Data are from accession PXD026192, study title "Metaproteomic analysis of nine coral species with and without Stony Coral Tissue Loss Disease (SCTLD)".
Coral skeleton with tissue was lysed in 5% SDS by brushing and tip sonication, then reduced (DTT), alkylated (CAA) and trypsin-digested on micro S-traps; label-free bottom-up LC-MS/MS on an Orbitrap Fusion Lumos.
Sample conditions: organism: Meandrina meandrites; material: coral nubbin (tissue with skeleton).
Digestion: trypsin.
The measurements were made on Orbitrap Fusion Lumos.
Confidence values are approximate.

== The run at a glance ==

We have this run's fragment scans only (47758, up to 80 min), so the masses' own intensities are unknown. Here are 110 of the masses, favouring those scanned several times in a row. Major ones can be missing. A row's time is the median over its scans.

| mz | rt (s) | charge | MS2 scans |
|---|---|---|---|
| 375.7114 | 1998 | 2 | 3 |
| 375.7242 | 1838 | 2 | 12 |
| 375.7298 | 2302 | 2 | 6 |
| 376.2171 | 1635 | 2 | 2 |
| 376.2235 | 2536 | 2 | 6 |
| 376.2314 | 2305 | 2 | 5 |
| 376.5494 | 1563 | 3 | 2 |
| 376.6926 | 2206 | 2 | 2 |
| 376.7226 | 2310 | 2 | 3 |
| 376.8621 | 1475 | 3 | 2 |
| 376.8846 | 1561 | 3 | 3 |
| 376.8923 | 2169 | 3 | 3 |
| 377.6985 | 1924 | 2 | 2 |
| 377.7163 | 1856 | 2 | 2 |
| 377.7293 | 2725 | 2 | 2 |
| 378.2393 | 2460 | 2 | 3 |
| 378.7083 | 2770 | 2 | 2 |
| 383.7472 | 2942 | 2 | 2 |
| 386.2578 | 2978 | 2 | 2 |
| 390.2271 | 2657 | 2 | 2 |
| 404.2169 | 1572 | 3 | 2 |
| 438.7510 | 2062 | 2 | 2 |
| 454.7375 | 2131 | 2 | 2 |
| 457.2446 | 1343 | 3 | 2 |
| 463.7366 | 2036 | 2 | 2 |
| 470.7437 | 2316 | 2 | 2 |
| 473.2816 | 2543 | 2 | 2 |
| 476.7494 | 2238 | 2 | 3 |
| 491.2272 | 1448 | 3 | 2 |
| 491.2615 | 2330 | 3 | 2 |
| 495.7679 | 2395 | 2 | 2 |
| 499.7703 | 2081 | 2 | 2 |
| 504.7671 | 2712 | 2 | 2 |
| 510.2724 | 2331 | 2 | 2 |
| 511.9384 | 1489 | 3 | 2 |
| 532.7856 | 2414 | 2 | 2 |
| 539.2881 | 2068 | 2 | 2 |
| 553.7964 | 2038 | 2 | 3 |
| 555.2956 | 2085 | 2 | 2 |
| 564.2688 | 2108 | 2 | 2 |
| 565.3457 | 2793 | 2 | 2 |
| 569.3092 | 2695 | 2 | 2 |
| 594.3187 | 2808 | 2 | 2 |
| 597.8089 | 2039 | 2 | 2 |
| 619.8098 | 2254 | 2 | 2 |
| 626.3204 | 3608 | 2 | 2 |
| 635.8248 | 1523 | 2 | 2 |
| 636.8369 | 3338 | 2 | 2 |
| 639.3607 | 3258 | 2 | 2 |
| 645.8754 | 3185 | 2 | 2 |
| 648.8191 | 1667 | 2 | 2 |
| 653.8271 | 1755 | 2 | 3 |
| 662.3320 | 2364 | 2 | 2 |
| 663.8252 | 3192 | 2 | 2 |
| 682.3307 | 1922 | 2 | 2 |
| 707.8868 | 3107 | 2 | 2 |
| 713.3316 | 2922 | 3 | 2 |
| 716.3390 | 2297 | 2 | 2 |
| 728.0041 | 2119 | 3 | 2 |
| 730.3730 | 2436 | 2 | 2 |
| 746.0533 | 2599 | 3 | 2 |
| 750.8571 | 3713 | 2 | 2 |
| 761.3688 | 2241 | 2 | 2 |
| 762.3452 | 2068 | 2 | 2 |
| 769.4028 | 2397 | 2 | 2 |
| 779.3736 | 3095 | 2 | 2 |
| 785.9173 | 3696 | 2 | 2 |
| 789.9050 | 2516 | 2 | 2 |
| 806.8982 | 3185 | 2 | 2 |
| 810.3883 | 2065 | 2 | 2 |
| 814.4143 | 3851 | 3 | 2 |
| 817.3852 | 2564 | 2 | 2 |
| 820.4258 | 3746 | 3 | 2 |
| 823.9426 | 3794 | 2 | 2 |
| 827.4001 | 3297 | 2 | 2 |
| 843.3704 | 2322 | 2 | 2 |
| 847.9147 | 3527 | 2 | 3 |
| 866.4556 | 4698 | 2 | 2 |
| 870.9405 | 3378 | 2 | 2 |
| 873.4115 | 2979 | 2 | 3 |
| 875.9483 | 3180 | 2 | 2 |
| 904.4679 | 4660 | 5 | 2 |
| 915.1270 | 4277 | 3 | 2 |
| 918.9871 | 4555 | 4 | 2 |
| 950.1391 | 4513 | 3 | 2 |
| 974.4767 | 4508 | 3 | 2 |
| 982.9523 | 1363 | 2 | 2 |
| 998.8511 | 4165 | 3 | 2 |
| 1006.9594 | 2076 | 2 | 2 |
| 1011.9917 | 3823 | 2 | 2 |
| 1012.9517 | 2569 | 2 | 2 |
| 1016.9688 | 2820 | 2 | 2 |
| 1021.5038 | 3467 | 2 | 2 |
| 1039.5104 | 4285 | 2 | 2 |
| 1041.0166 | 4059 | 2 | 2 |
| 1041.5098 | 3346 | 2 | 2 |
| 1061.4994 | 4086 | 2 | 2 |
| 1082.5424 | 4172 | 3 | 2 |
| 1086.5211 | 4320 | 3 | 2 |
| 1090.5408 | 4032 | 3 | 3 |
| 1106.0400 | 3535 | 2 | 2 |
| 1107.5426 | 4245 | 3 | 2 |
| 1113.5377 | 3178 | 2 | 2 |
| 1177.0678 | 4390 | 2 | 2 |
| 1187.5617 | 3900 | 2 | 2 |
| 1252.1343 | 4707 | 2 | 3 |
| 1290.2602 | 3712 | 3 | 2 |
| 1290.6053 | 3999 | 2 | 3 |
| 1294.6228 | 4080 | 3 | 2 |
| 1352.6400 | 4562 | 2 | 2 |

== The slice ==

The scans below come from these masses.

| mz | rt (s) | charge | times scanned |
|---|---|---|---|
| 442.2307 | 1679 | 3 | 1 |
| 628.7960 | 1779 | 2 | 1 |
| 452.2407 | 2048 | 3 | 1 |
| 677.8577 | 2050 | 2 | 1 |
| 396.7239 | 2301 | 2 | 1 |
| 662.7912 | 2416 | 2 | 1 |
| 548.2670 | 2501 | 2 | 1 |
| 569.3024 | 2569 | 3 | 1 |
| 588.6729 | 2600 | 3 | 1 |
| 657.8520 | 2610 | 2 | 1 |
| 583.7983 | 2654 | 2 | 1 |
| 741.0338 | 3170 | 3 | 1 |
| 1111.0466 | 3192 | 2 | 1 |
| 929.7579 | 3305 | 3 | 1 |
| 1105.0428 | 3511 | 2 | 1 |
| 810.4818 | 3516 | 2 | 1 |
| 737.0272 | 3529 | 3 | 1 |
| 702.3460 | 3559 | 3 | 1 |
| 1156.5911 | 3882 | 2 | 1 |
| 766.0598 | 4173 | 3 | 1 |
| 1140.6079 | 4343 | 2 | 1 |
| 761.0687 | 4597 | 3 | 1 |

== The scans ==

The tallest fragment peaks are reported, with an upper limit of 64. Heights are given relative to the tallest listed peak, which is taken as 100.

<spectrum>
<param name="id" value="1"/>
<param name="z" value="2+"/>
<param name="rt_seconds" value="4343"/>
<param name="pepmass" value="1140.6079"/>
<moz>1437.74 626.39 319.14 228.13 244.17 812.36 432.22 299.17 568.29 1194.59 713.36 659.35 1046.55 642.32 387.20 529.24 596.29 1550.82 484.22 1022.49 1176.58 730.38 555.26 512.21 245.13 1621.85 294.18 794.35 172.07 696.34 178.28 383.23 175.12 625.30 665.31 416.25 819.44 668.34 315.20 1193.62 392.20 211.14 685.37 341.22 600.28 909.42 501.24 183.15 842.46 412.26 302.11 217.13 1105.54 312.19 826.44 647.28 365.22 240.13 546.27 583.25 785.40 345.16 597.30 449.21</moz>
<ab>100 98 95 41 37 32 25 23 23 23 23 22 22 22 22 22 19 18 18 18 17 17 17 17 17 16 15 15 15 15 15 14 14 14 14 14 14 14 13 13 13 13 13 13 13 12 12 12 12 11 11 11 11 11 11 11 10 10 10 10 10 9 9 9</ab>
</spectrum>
Assigned peaks:
m/z 172.07: b2
m/z 183.15: int. LP-CO
m/z 211.14: int. LP
m/z 217.13: int. PF-CO
m/z 228.13: int. IN
m/z 244.17: y2
m/z 245.13: int. PF
m/z 294.18: int. PIT-H2O
m/z 299.17: int. NLA
m/z 302.11: b3-NH3
m/z 312.19: int. PIT
m/z 315.20: y3
m/z 319.14: b3
m/z 341.22: int. INL
m/z 383.23: int. PITA
m/z 392.20: int. PFF
m/z 412.26: int. INLA
m/z 416.25: y4
m/z 432.22: b4
m/z 529.24: b5-NH3
m/z 546.27: b5
m/z 596.29: int. PFFGF
m/z 626.39: y6
m/z 642.32: b6-NH3
m/z 659.35: b6
m/z 713.36: b7-NH3
m/z 730.38: b7
m/z 826.44: b8-NH3
m/z 842.46: y8
m/z 1046.55: y10
m/z 1176.58: y11-NH3
m/z 1193.62: y11
m/z 1437.74: y13
m/z 1550.82: y14
m/z 1621.85: y15
Rank 1: NGFINLALPFFGFSEPITAPK
Chance of being right: 99%

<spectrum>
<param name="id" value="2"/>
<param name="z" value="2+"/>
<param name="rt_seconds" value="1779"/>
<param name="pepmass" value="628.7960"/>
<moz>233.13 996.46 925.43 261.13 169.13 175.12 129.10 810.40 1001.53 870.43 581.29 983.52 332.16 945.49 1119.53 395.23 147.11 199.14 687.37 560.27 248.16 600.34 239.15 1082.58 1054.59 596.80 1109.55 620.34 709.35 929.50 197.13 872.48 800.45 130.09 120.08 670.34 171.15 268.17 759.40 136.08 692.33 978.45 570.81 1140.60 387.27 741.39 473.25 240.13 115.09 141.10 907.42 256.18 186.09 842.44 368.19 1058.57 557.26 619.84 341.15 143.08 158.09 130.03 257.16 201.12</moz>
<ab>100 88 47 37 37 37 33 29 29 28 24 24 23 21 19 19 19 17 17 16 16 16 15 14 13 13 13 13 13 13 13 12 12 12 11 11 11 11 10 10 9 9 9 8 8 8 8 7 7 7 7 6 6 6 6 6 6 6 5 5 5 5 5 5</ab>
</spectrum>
Assigned peaks:
m/z 120.08: imm F
m/z 129.10: y1-H2O
m/z 130.09: y1-NH3
m/z 147.11: y1
m/z 158.09: int. QG-CO
m/z 186.09: int. QG
m/z 197.13: b2-CH4SO
m/z 233.13: a2
m/z 248.16: y2
m/z 261.13: b2
m/z 268.17: b3-CH4SO
m/z 332.16: b3
m/z 395.23: y3
m/z 581.29: y5
m/z 596.80: p-CH4SO^2
m/z 692.33: y6-NH3
m/z 709.35: y6
m/z 810.40: y7
m/z 907.42: y8-H2O
m/z 925.43: y8
m/z 978.45: y9-H2O
m/z 996.46: y9
m/z 1109.55: y10
Rank 1: M[Oxidation]LADTQGEFTK
Chance of being right: 99%

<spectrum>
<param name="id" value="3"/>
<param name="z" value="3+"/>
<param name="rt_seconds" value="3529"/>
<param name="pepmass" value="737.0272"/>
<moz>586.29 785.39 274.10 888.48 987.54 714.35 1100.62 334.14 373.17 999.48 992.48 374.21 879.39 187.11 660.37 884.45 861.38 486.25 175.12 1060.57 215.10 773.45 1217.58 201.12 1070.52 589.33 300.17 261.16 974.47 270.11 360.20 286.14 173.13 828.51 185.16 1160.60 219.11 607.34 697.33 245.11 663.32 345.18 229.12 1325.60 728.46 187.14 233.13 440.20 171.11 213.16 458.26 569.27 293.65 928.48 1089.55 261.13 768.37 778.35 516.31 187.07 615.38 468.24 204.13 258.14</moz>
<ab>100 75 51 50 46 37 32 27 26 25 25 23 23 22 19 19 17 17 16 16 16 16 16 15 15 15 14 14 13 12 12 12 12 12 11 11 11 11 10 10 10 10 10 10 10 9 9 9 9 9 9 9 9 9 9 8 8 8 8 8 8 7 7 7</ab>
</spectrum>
Assigned peaks:
m/z 171.11: int. VA
m/z 175.12: y1
m/z 185.16: int. LV-CO
m/z 187.07: int. AD
m/z 187.11: int. VD-CO
m/z 213.16: int. LV
m/z 215.10: int. VD
m/z 219.11: int. FA
m/z 233.13: a2
m/z 261.13: b2
m/z 286.14: int. ADV
m/z 293.65: y5^2
m/z 334.14: int. FAD
m/z 360.20: b3
m/z 374.21: y3
m/z 569.27: y5-NH3
m/z 586.29: y5
m/z 663.32: b6
m/z 697.33: y6-NH3
m/z 714.35: y6
m/z 768.37: y7-NH3
m/z 778.35: b7
m/z 785.39: y7
m/z 861.38: b8-H2O
m/z 879.39: b8
m/z 884.45: y8
m/z 928.48: b9-CH4SO
m/z 974.47: b9-H2O
m/z 992.48: b9
m/z 999.48: y9
m/z 1070.52: y10
m/z 1217.58: y11
m/z 1325.60: b12
Rank 1: M[Oxidation]LVGM[Oxidation]VDTIFADVAQPDQAR
Chance of being right: 99%

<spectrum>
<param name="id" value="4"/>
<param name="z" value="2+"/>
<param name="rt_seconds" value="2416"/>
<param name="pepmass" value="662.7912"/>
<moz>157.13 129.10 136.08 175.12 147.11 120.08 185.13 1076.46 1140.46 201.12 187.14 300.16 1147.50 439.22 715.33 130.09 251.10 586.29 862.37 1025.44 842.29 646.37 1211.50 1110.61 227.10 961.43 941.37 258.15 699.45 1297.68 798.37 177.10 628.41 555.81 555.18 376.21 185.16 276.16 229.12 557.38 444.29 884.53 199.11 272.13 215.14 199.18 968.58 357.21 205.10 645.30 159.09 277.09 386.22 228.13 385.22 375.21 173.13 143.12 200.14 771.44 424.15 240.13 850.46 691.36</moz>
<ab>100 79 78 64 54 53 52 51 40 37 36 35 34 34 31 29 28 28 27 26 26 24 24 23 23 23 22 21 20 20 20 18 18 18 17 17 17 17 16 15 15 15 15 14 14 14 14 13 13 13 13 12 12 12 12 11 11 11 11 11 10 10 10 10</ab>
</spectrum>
Assigned peaks:
m/z 120.08: imm F
m/z 129.10: y1-H2O
m/z 130.09: y1-NH3
m/z 136.08: imm Y
m/z 147.11: y1
m/z 157.13: a2
m/z 185.13: b2
m/z 258.15: y2-H2O
m/z 276.16: y2
m/z 277.09: int. M[Oxidation]E
m/z 300.16: b3
m/z 424.15: int. M[Oxidation]EF
m/z 439.22: y3
m/z 555.18: int. DYM[Oxidation]E
m/z 586.29: y4
m/z 715.33: y5
m/z 798.37: y6-CH4SO
m/z 862.37: y6
m/z 961.43: y7-CH4SO
m/z 1025.44: y7
m/z 1076.46: y8-CH4SO
m/z 1140.46: y8
m/z 1147.50: y9-CH4SO
m/z 1211.50: y9
Rank 1: LADYM[Oxidation]EFYEK
Chance of being right: 99%

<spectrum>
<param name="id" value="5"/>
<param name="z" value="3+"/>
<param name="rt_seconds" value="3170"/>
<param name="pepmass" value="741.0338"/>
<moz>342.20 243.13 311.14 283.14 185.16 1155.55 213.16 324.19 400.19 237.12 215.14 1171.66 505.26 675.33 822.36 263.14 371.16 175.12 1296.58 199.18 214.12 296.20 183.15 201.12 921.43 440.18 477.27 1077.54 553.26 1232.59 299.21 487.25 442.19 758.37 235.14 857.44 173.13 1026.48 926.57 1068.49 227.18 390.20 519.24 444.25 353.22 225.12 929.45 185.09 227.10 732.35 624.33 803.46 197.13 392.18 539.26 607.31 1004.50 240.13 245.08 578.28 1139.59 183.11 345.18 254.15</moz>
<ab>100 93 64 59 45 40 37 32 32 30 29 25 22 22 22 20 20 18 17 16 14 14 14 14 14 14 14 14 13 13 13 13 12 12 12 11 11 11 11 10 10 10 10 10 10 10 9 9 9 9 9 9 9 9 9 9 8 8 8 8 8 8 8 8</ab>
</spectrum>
Assigned peaks:
m/z 185.16: a2
m/z 213.16: b2
m/z 519.24: y4
m/z 675.33: y6
m/z 758.37: y7-CH4SO
m/z 822.36: y7
m/z 921.43: y8
m/z 1004.50: y9-CH4SO
m/z 1068.49: y9
m/z 1232.59: y11-CH4SO
m/z 1296.58: y11
Rank 1: VIISAPSADAPMFVM[Oxidation]GVNED[Methyl]K
Chance of being right: 30%
Next best: VIISAPSADAPMFVM[Oxidation]GVNE[Methyl]DK [10%]
The fragments leave the site open.

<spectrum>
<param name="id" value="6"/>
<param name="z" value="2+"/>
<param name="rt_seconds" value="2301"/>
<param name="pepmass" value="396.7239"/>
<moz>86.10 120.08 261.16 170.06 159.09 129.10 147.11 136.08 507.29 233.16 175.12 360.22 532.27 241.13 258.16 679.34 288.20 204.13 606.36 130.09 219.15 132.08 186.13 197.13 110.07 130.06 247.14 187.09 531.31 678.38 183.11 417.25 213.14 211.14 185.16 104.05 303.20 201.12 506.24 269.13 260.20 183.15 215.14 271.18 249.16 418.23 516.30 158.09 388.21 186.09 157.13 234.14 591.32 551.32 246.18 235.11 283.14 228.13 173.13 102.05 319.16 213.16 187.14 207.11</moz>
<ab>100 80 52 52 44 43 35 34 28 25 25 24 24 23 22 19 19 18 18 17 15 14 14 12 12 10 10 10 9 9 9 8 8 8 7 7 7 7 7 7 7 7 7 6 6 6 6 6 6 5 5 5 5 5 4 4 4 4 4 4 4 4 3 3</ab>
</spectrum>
Assigned peaks:
m/z 120.08: imm F
m/z 129.10: y1-H2O
m/z 130.09: y1-NH3
m/z 147.11: y1
m/z 159.09: imm W
m/z 204.13: y2
m/z 258.16: a2
m/z 261.16: y3
m/z 360.22: y4
m/z 388.21: p-NH3^2
m/z 507.29: y5
m/z 606.36: y6
Rank 1: WVFVGGK
Chance of being right: 98%

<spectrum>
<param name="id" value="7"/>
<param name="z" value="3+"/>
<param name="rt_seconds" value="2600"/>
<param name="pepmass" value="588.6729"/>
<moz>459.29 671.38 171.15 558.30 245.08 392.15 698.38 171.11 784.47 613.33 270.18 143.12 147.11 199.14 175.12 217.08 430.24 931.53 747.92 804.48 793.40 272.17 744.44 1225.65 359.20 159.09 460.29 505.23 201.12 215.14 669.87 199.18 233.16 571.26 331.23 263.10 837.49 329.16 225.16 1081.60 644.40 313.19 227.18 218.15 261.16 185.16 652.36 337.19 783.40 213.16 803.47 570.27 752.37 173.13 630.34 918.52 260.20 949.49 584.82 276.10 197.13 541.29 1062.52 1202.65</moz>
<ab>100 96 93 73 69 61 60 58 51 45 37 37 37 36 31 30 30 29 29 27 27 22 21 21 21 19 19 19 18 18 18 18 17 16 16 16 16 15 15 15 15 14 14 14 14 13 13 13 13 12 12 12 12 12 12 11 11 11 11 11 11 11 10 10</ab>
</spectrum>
Assigned peaks:
m/z 143.12: a2
m/z 147.11: y1
m/z 171.11: b2
m/z 201.12: y2-NH3
m/z 218.15: y2
m/z 270.18: b3
m/z 331.23: y3
m/z 584.82: y12^2
m/z 613.33: y13^2
m/z 644.40: y6
m/z 669.87: y14^2
m/z 698.38: y15^2
m/z 747.92: y16^2
m/z 1081.60: y11
m/z 1225.65: y13
Rank 1: VAVVGLGSGGSHVAIELAK
Chance of being right: 99%
Probable second peptide in the scan: DEFLIQASPR [z=2] - y1 175.12, b2 245.08, y2 272.17, y3 359.20, b3 392.15, y4 430.24, b4 505.23, y5 558.30, y6 671.38, y7 784.47, y8 931.53

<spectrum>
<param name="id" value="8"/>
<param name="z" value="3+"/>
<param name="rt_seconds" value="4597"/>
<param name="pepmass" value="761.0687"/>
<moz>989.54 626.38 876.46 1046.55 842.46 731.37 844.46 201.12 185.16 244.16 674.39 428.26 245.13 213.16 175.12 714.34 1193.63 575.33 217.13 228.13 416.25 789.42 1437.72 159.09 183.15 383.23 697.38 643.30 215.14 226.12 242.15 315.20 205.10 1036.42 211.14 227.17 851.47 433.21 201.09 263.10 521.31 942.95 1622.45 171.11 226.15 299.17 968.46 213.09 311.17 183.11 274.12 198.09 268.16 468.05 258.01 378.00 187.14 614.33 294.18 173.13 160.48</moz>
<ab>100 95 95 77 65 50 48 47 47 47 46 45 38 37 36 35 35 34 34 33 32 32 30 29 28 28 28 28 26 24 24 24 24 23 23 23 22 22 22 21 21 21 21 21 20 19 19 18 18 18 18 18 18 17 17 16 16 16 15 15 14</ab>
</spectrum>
Compared with scan 1, the neutral mass is about 0.98 Da heavier. Recurring here: scan 1's y2, y3, y4, y6, y8, y10, y11 and y13. Moved by the same mass: that scan's b4 to 433.21, b7 to 731.37.
Assigned peaks:
m/z 226.15: y2-H2O
m/z 244.16: y2
m/z 299.17: int. NLA
m/z 315.20: y3
m/z 383.23: int. PITA
m/z 416.25: y4
m/z 433.21: b4
m/z 626.38: y6
m/z 643.30: b6-NH3
m/z 714.34: b7-NH3
m/z 731.37: b7
m/z 842.46: y8
m/z 844.46: b8
m/z 989.54: y9
m/z 1046.55: y10
m/z 1193.63: y11
m/z 1437.72: y13
Rank 1: N[Deamidated]GFINLALPFFGFSEPITAPK
Chance of being right: 85%

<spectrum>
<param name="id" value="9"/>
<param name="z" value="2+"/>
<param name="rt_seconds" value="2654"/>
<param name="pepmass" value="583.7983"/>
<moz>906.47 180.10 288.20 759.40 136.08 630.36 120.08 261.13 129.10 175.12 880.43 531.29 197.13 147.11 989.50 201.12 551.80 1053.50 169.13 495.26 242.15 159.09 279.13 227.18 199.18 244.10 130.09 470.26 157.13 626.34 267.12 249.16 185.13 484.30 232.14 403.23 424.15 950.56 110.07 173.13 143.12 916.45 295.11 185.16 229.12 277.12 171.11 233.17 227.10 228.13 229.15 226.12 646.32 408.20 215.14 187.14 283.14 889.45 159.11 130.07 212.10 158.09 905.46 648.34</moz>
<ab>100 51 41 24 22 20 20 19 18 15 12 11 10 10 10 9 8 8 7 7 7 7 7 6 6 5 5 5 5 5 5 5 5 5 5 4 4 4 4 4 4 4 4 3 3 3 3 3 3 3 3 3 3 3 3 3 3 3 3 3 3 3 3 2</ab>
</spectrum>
Assigned peaks:
m/z 120.08: imm F
m/z 158.09: y1-NH3
m/z 175.12: y1
m/z 197.13: b2-CH4SO
m/z 201.12: int. EV-CO
m/z 228.13: int. VQ
m/z 229.12: int. EV
m/z 261.13: b2
m/z 267.12: int. M[Oxidation]F-CO
m/z 277.12: int. FE
m/z 288.20: y2
m/z 295.11: int. M[Oxidation]F
m/z 403.23: y3
m/z 408.20: b3
m/z 424.15: int. M[Oxidation]FE
m/z 531.29: y4
m/z 551.80: p-CH4SO^2
m/z 630.36: y5
m/z 759.40: y6
m/z 889.45: y7-NH3
m/z 906.47: y7
m/z 989.50: y8-CH4SO
m/z 1053.50: y8
Rank 1: IM[Oxidation]FEVQDLR
Chance of being right: 99%

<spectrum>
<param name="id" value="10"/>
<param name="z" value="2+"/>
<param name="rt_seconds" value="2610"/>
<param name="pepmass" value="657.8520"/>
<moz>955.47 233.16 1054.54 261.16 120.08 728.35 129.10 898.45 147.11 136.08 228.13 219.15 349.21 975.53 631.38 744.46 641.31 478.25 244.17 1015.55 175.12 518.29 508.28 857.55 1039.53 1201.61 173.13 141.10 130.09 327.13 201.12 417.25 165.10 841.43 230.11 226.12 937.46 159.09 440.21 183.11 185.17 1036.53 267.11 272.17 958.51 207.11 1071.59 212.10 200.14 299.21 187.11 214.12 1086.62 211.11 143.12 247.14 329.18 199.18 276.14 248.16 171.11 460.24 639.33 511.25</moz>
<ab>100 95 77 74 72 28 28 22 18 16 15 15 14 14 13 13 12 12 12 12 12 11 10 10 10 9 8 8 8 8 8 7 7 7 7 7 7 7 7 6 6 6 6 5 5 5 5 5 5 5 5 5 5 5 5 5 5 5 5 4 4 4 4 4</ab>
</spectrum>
Assigned peaks:
m/z 120.08: imm F
m/z 129.10: y1-H2O
m/z 130.09: y1-NH3
m/z 136.08: imm Y
m/z 143.12: int. GL-CO
m/z 147.11: y1
m/z 171.11: int. GL
m/z 173.13: int. LS-CO
m/z 183.11: int. LS-H2O
m/z 201.12: int. LS
m/z 214.12: int. VGG
m/z 219.15: int. FV-CO
m/z 228.13: int. GGL
m/z 233.16: a2
m/z 247.14: int. FV
m/z 248.16: y2
m/z 261.16: b2
m/z 349.21: y3
m/z 417.25: b4
m/z 460.24: y4-H2O
m/z 478.25: y4
m/z 641.31: y5
m/z 728.35: y6
m/z 841.43: y7
m/z 898.45: y8
m/z 937.46: y9-H2O
m/z 955.47: y9
m/z 1036.53: y10-H2O
m/z 1054.54: y10
m/z 1201.61: y11
Rank 1: LFVGGLSYETTK
Chance of being right: 99%

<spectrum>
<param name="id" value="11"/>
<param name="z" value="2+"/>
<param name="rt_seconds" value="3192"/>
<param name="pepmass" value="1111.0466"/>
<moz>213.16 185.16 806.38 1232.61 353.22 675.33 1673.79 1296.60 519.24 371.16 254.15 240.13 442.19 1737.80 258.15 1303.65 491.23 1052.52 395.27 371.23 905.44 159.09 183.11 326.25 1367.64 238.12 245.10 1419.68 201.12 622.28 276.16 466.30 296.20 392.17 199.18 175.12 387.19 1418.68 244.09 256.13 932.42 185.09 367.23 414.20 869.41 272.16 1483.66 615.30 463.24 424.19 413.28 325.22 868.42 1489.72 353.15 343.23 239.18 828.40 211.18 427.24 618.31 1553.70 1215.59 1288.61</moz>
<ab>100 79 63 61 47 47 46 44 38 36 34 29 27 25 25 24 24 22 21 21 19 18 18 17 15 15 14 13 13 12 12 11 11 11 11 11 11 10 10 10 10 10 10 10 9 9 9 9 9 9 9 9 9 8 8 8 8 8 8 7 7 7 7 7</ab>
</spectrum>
Assigned peaks: none made
Rank 1: no reliable match

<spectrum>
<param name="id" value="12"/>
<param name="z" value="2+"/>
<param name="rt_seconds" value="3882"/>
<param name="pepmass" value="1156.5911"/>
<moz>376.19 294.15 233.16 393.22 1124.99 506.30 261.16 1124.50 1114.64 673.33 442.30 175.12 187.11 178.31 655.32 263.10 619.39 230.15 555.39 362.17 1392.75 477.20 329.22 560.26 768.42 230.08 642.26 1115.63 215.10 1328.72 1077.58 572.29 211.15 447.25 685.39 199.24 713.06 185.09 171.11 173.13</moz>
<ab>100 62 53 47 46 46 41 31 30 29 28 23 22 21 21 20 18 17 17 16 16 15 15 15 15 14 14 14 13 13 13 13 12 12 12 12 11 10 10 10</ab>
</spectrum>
Assigned peaks:
m/z 187.11: int. DV-CO
m/z 215.10: int. DV
m/z 230.08: int. DN
m/z 230.15: y2-CH4SO
m/z 233.16: a2
m/z 261.16: b2
m/z 263.10: int. FD
m/z 294.15: y2
m/z 329.22: y3-CH4SO
m/z 362.17: int. FDV
m/z 376.19: b3
m/z 393.22: y3
m/z 442.30: y4-CH4SO
m/z 477.20: int. FDVD
m/z 506.30: y4
m/z 555.39: y5-CH4SO
m/z 1077.58: y9
m/z 1114.64: y10-CH4SO
m/z 1392.75: y12
Rank 1: IFDVDNSETITTDELLLVM[Oxidation]K
Chance of being right: 90%

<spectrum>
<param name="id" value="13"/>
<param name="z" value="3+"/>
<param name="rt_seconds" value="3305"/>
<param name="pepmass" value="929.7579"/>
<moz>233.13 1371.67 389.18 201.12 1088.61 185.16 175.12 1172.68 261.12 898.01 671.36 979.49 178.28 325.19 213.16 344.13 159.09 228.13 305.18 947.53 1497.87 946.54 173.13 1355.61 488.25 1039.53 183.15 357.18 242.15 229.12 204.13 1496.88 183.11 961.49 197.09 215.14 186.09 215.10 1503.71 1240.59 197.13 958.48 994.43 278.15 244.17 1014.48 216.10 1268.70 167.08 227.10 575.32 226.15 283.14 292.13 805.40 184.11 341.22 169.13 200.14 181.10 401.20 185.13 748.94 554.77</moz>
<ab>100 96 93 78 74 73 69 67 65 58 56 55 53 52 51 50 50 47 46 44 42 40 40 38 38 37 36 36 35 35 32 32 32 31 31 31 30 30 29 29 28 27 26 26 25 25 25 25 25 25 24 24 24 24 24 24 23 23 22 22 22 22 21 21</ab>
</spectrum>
Assigned peaks: none made
Rank 1: unidentified

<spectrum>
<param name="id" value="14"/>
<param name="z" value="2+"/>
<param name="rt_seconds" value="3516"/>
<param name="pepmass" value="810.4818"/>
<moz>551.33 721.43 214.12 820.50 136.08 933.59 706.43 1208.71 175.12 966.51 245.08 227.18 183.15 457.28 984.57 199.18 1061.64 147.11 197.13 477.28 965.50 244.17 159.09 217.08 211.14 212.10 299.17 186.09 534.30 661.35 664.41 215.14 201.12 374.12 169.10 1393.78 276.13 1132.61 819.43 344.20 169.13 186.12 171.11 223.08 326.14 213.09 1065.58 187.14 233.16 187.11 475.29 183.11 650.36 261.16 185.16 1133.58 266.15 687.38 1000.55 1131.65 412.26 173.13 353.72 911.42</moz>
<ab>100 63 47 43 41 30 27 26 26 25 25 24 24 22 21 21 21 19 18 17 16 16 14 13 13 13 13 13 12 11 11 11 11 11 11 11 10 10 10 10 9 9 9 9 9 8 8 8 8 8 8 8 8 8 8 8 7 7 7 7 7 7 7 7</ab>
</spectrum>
Assigned peaks:
m/z 199.18: a2
m/z 227.18: b2
m/z 266.15: int. PPA
m/z 299.17: int. LGQ
m/z 412.26: b4
m/z 534.30: y5-NH3
m/z 551.33: y5
m/z 664.41: y6
m/z 687.38: b6
m/z 721.43: y7
m/z 820.50: y8
m/z 933.59: y9
m/z 1061.64: y10
m/z 1208.71: y11
m/z 1393.78: y13
Rank 1: LLGQFQLVGIPPAPR[Methyl]
Chance of being right: 30%

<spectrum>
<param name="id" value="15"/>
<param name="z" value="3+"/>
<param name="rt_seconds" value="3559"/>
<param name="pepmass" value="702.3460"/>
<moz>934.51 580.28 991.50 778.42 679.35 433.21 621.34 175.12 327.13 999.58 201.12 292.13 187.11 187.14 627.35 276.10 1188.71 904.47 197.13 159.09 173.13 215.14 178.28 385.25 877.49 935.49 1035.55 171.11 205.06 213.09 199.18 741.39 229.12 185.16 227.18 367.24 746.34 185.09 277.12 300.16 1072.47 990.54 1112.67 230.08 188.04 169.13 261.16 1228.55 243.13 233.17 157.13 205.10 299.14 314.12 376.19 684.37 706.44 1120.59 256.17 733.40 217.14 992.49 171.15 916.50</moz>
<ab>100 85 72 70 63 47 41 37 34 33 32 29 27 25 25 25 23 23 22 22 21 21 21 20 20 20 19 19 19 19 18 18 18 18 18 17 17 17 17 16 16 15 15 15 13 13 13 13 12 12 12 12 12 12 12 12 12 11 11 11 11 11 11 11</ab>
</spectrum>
Assigned peaks:
m/z 205.06: b2
m/z 256.17: int. VGV
m/z 276.10: b3
m/z 300.16: int. ALN[Deamidated]
m/z 327.13: int. PDN
m/z 376.19: y3
m/z 433.21: y4
m/z 580.28: y5
m/z 679.35: y6
m/z 746.34: b7
m/z 778.42: y7
m/z 877.49: y8
m/z 916.50: y9-H2O
m/z 934.51: y9
m/z 1072.47: b10
m/z 1228.55: b12
Rank 1: GM[Oxidation]ALN[Deamidated]LEPDNVGVVVFGNDK
Chance of being right: 90%

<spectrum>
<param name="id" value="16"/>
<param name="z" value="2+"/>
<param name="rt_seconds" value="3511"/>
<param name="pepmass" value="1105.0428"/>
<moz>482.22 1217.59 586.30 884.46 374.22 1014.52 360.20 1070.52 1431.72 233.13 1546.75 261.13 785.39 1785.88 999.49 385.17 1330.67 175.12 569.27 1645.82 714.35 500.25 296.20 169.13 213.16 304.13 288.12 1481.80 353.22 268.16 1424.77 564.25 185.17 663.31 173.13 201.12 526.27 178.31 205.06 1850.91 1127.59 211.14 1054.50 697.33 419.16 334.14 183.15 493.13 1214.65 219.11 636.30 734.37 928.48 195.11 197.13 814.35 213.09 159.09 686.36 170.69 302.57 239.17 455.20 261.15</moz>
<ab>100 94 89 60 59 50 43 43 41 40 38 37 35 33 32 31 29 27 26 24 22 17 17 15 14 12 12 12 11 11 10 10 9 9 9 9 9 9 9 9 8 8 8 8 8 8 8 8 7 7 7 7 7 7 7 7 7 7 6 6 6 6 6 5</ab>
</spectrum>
The same neutral mass as scan 3, at another charge and at about the same time. The peaks in common include that scan's y3, y5, y6, y7, y8, y9, y10 and y11.
Assigned peaks:
m/z 175.12: y1
m/z 185.17: int. LV-CO
m/z 197.13: b2-CH4SO
m/z 205.06: int. GM[Oxidation]
m/z 213.09: int. PD
m/z 213.16: int. LV
m/z 219.11: int. FA
m/z 233.13: a2
m/z 261.13: b2
m/z 296.20: b3-CH4SO
m/z 304.13: int. VGM[Oxidation]
m/z 334.14: int. FAD
m/z 353.22: b4-CH4SO
m/z 360.20: b3
m/z 374.22: y3
m/z 419.16: int. GM[Oxidation]VD
m/z 500.25: b5-CH4SO
m/z 564.25: b5
m/z 569.27: y5-NH3
m/z 586.30: y5
m/z 697.33: y6-NH3
m/z 714.35: y6
m/z 785.39: y7
m/z 884.46: y8
m/z 928.48: b9-CH4SO
m/z 999.49: y9
m/z 1070.52: y10
m/z 1217.59: y11
m/z 1330.67: y12
m/z 1431.72: y13
m/z 1546.75: y14
m/z 1645.82: y15
m/z 1785.88: y17-CH4SO
Rank 1: M[Oxidation]LVGM[Oxidation]VDTIFADVAQPDQAR
Chance of being right: 90%

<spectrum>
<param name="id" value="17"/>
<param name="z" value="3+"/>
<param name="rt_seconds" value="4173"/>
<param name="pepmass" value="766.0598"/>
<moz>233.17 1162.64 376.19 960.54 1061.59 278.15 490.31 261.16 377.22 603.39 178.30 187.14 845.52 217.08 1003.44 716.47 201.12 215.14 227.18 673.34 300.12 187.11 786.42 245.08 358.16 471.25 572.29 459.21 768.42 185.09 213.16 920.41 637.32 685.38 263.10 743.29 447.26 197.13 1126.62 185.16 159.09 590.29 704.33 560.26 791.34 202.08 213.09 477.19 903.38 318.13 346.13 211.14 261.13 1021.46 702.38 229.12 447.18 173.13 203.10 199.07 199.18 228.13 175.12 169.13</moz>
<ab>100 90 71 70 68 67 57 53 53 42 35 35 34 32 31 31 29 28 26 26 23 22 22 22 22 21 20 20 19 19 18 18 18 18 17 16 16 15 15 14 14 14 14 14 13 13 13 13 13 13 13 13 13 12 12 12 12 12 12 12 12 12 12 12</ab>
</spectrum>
Compared with scan 12, this peptide measures about 16.01 Da lighter. Recurring here: that scan's b2 and b3. Moved by the same mass: that scan's y9 to 1061.59.
Assigned peaks:
m/z 185.09: int. TT-H2O
m/z 185.16: int. LV-CO
m/z 187.14: int. TI-CO
m/z 197.13: int. TI-H2O
m/z 199.07: int. SE-H2O
m/z 199.18: int. LL-CO
m/z 202.08: int. NS
m/z 203.10: int. TT
m/z 213.16: int. LV
m/z 215.14: int. TI
m/z 217.08: int. SE
m/z 227.18: int. LL
m/z 233.17: a2
m/z 245.08: int. DE
m/z 261.13: y2-NH3
m/z 261.16: b2
m/z 263.10: int. FD
m/z 278.15: y2
m/z 300.12: int. SET-H2O
m/z 318.13: int. SET
m/z 346.13: int. TDE
m/z 358.16: int. DEL
m/z 376.19: b3
m/z 377.22: y3
m/z 447.18: int. TTDE
m/z 459.21: int. TDEL
m/z 471.25: int. DELL
m/z 490.31: y4
m/z 590.29: b5
m/z 603.39: y5
m/z 704.33: b6
m/z 716.47: y6
m/z 845.52: y7
m/z 903.38: b8-NH3
m/z 920.41: b8
m/z 960.54: y8
m/z 1003.44: b9-H2O
m/z 1061.59: y9
m/z 1162.64: y10
Rank 1: IFDVDNSETITTDELLLVMK
Chance of being right: 99%

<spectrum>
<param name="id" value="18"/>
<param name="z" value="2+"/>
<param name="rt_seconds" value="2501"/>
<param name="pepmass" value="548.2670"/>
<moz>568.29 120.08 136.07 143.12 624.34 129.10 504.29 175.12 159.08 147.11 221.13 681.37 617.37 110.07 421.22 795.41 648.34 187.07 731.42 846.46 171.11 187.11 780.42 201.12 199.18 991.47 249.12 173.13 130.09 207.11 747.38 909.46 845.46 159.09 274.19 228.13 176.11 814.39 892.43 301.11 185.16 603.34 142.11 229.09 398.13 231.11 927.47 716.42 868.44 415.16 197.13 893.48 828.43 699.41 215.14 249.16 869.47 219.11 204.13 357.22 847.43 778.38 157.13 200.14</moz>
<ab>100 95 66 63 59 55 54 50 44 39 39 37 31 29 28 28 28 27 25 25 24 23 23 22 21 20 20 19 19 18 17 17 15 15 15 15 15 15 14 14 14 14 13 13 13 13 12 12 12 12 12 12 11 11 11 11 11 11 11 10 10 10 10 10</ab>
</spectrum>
Assigned peaks:
m/z 120.08: imm F
m/z 159.08: a2
m/z 175.12: y1
m/z 187.07: b2
m/z 274.19: y2
m/z 301.11: b3
m/z 357.22: y3-CH4SO
m/z 398.13: b4-NH3
m/z 415.16: b4
m/z 421.22: y3
m/z 504.29: y4-CH4SO
m/z 568.29: y4
m/z 681.37: y5
m/z 731.42: y6-CH4SO
m/z 778.38: y6-NH3
m/z 795.41: y6
m/z 845.46: y7-CH4SO
m/z 892.43: y7-NH3
m/z 909.46: y7
Rank 1: DANNLFM[Oxidation]VR
Chance of being right: 99%

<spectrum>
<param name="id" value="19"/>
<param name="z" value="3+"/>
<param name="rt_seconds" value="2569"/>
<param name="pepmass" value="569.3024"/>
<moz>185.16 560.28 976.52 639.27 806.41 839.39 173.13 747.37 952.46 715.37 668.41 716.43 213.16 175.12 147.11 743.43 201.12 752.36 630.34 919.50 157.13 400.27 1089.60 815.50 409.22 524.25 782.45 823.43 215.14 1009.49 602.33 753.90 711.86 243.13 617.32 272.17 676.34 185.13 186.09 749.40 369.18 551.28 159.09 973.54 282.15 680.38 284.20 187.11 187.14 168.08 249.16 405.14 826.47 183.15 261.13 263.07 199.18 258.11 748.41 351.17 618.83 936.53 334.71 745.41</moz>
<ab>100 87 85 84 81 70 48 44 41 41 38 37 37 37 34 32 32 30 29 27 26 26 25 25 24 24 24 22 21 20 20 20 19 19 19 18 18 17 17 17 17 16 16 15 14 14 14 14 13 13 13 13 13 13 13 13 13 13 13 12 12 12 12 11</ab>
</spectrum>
Assigned peaks:
m/z 175.12: y1
m/z 185.16: a2
m/z 213.16: b2
m/z 258.11: int. AAD
m/z 272.17: y2
m/z 284.20: b3
m/z 400.27: y3
m/z 405.14: int. AADM[Oxidation]
m/z 602.33: y5
m/z 618.83: y11^2
m/z 676.34: y12^2
m/z 711.86: y13^2
m/z 715.37: y14-CH4SO^2
m/z 747.37: y14^2
m/z 749.40: y6
m/z 806.41: y7
m/z 919.50: y8
m/z 976.52: y9
m/z 1089.60: y10
Rank 1: VIAADM[Oxidation]LGLGFSDKPR
Chance of being right: 99%

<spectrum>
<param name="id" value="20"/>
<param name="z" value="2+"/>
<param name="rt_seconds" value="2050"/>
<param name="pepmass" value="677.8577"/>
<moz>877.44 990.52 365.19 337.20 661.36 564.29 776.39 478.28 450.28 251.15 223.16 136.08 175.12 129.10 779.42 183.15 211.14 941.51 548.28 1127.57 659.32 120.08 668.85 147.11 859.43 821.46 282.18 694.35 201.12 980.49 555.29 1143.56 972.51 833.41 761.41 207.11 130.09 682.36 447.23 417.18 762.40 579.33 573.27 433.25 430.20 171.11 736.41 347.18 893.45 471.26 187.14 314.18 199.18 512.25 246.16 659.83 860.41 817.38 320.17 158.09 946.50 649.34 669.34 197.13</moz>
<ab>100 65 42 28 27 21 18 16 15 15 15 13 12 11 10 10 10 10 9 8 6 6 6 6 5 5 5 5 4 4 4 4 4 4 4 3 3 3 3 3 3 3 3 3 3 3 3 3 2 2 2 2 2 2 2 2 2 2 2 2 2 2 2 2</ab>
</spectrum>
Assigned peaks:
m/z 158.09: y1-NH3
m/z 171.11: int. GL
m/z 175.12: y1
m/z 223.16: int. LH-CO
m/z 251.15: int. LH
m/z 337.20: a4
m/z 347.18: b4-H2O
m/z 365.19: b4
m/z 430.20: y4-NH3
m/z 447.23: y4
m/z 450.28: a5
m/z 478.28: b5
m/z 548.28: y5
m/z 555.29: y10-H2O^2
m/z 564.29: y10^2
m/z 579.33: b6
m/z 661.36: y6
m/z 668.85: p-H2O^2
m/z 669.34: p-NH3^2
m/z 694.35: b7
m/z 776.39: y7
m/z 859.43: y8-H2O
m/z 860.41: y8-NH3
m/z 877.44: y8
m/z 972.51: y9-H2O
m/z 990.52: y9
Rank 1: GGLHITDITNASR
Chance of being right: 98%

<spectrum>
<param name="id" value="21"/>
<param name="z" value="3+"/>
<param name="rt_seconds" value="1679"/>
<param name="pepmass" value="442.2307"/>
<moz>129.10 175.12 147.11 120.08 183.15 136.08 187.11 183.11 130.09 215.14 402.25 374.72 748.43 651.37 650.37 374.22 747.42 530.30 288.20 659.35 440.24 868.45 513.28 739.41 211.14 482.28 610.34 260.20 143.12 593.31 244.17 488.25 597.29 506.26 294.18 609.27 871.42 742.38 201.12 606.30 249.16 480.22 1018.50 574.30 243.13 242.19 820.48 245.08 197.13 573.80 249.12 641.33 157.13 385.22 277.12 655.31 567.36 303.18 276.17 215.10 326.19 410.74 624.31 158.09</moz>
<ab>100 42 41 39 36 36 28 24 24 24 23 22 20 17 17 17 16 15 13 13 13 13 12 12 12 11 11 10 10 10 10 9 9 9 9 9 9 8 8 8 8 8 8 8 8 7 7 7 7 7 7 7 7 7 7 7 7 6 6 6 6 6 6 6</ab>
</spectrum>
Assigned peaks:
m/z 129.10: y1-H2O
m/z 130.09: y1-NH3
m/z 147.11: y1
m/z 215.14: a2
m/z 242.19: y2-H2O
m/z 243.13: b2
m/z 260.20: y2
m/z 567.36: y5
m/z 597.29: y11-H2O^2
m/z 606.30: y11^2
m/z 739.41: y7
m/z 868.45: y8
Rank 1: LEDVEGDHAVIK
Chance of being right: 98%

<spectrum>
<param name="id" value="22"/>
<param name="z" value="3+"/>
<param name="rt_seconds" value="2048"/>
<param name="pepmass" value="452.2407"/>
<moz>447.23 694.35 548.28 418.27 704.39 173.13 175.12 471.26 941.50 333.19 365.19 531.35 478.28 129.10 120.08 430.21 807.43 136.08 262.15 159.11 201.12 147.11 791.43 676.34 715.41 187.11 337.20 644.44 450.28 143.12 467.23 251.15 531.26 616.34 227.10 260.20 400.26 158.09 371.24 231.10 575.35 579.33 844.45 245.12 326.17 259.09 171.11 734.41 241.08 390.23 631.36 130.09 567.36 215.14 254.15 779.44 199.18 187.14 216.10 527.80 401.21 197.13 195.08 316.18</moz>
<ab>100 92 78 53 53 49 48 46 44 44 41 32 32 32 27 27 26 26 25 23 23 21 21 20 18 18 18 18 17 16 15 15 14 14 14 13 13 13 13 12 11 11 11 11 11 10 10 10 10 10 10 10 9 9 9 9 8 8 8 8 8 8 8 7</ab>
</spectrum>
The same neutral mass as scan 20, at another charge and at about the same time. Shared peaks include that scan's b4, b5, b6, b7, y1, y4 and y5.
Assigned peaks:
m/z 143.12: int. GL-CO
m/z 158.09: y1-NH3
m/z 171.11: int. GL
m/z 175.12: y1
m/z 187.14: int. IT-CO
m/z 197.13: int. IT-H2O
m/z 215.14: int. IT
m/z 216.10: int. TN
m/z 245.12: y2-NH3
m/z 251.15: int. LH
m/z 262.15: y2
m/z 333.19: y3
m/z 337.20: a4
m/z 365.19: b4
m/z 430.21: y4-NH3
m/z 447.23: y4
m/z 450.28: a5
m/z 467.23: int. HITD
m/z 478.28: b5
m/z 531.26: y5-NH3
m/z 548.28: y5
m/z 579.33: b6
m/z 676.34: b7-H2O
m/z 694.35: b7
Rank 1: GGLHITDITNASR
Chance of being right: 99%

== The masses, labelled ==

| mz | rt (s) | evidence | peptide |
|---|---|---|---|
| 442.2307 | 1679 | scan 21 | LEDVEGDHAVIK |
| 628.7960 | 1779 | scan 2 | M[Oxidation]LADTQGEFTK |
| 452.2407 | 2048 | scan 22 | GGLHITDITNASR |
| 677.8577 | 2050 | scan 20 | GGLHITDITNASR |
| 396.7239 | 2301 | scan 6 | WVFVGGK |
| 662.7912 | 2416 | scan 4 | LADYM[Oxidation]EFYEK |
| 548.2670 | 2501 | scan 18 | DANNLFM[Oxidation]VR |
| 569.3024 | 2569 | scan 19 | VIAADM[Oxidation]LGLGFSDKPR |
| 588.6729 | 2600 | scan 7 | VAVVGLGSGGSHVAIELAK |
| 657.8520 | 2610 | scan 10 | LFVGGLSYETTK |
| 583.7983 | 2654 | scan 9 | IM[Oxidation]FEVQDLR |
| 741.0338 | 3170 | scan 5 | VIISAPSADAPMFVM[Oxidation]GVNED[Methyl]K (only a guess) |
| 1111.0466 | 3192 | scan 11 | unassigned |
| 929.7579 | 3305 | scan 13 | unassigned |
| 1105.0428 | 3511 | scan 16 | M[Oxidation]LVGM[Oxidation]VDTIFADVAQPDQAR |
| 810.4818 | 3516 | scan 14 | LLGQFQLVGIPPAPR[Methyl] (only a guess) |
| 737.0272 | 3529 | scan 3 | M[Oxidation]LVGM[Oxidation]VDTIFADVAQPDQAR |
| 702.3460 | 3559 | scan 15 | GM[Oxidation]ALN[Deamidated]LEPDNVGVVVFGNDK |
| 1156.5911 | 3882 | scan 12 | IFDVDNSETITTDELLLVM[Oxidation]K |
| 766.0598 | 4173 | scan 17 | IFDVDNSETITTDELLLVMK |
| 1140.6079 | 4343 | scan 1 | NGFINLALPFFGFSEPITAPK |
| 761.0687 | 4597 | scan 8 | N[Deamidated]GFINLALPFFGFSEPITAPK |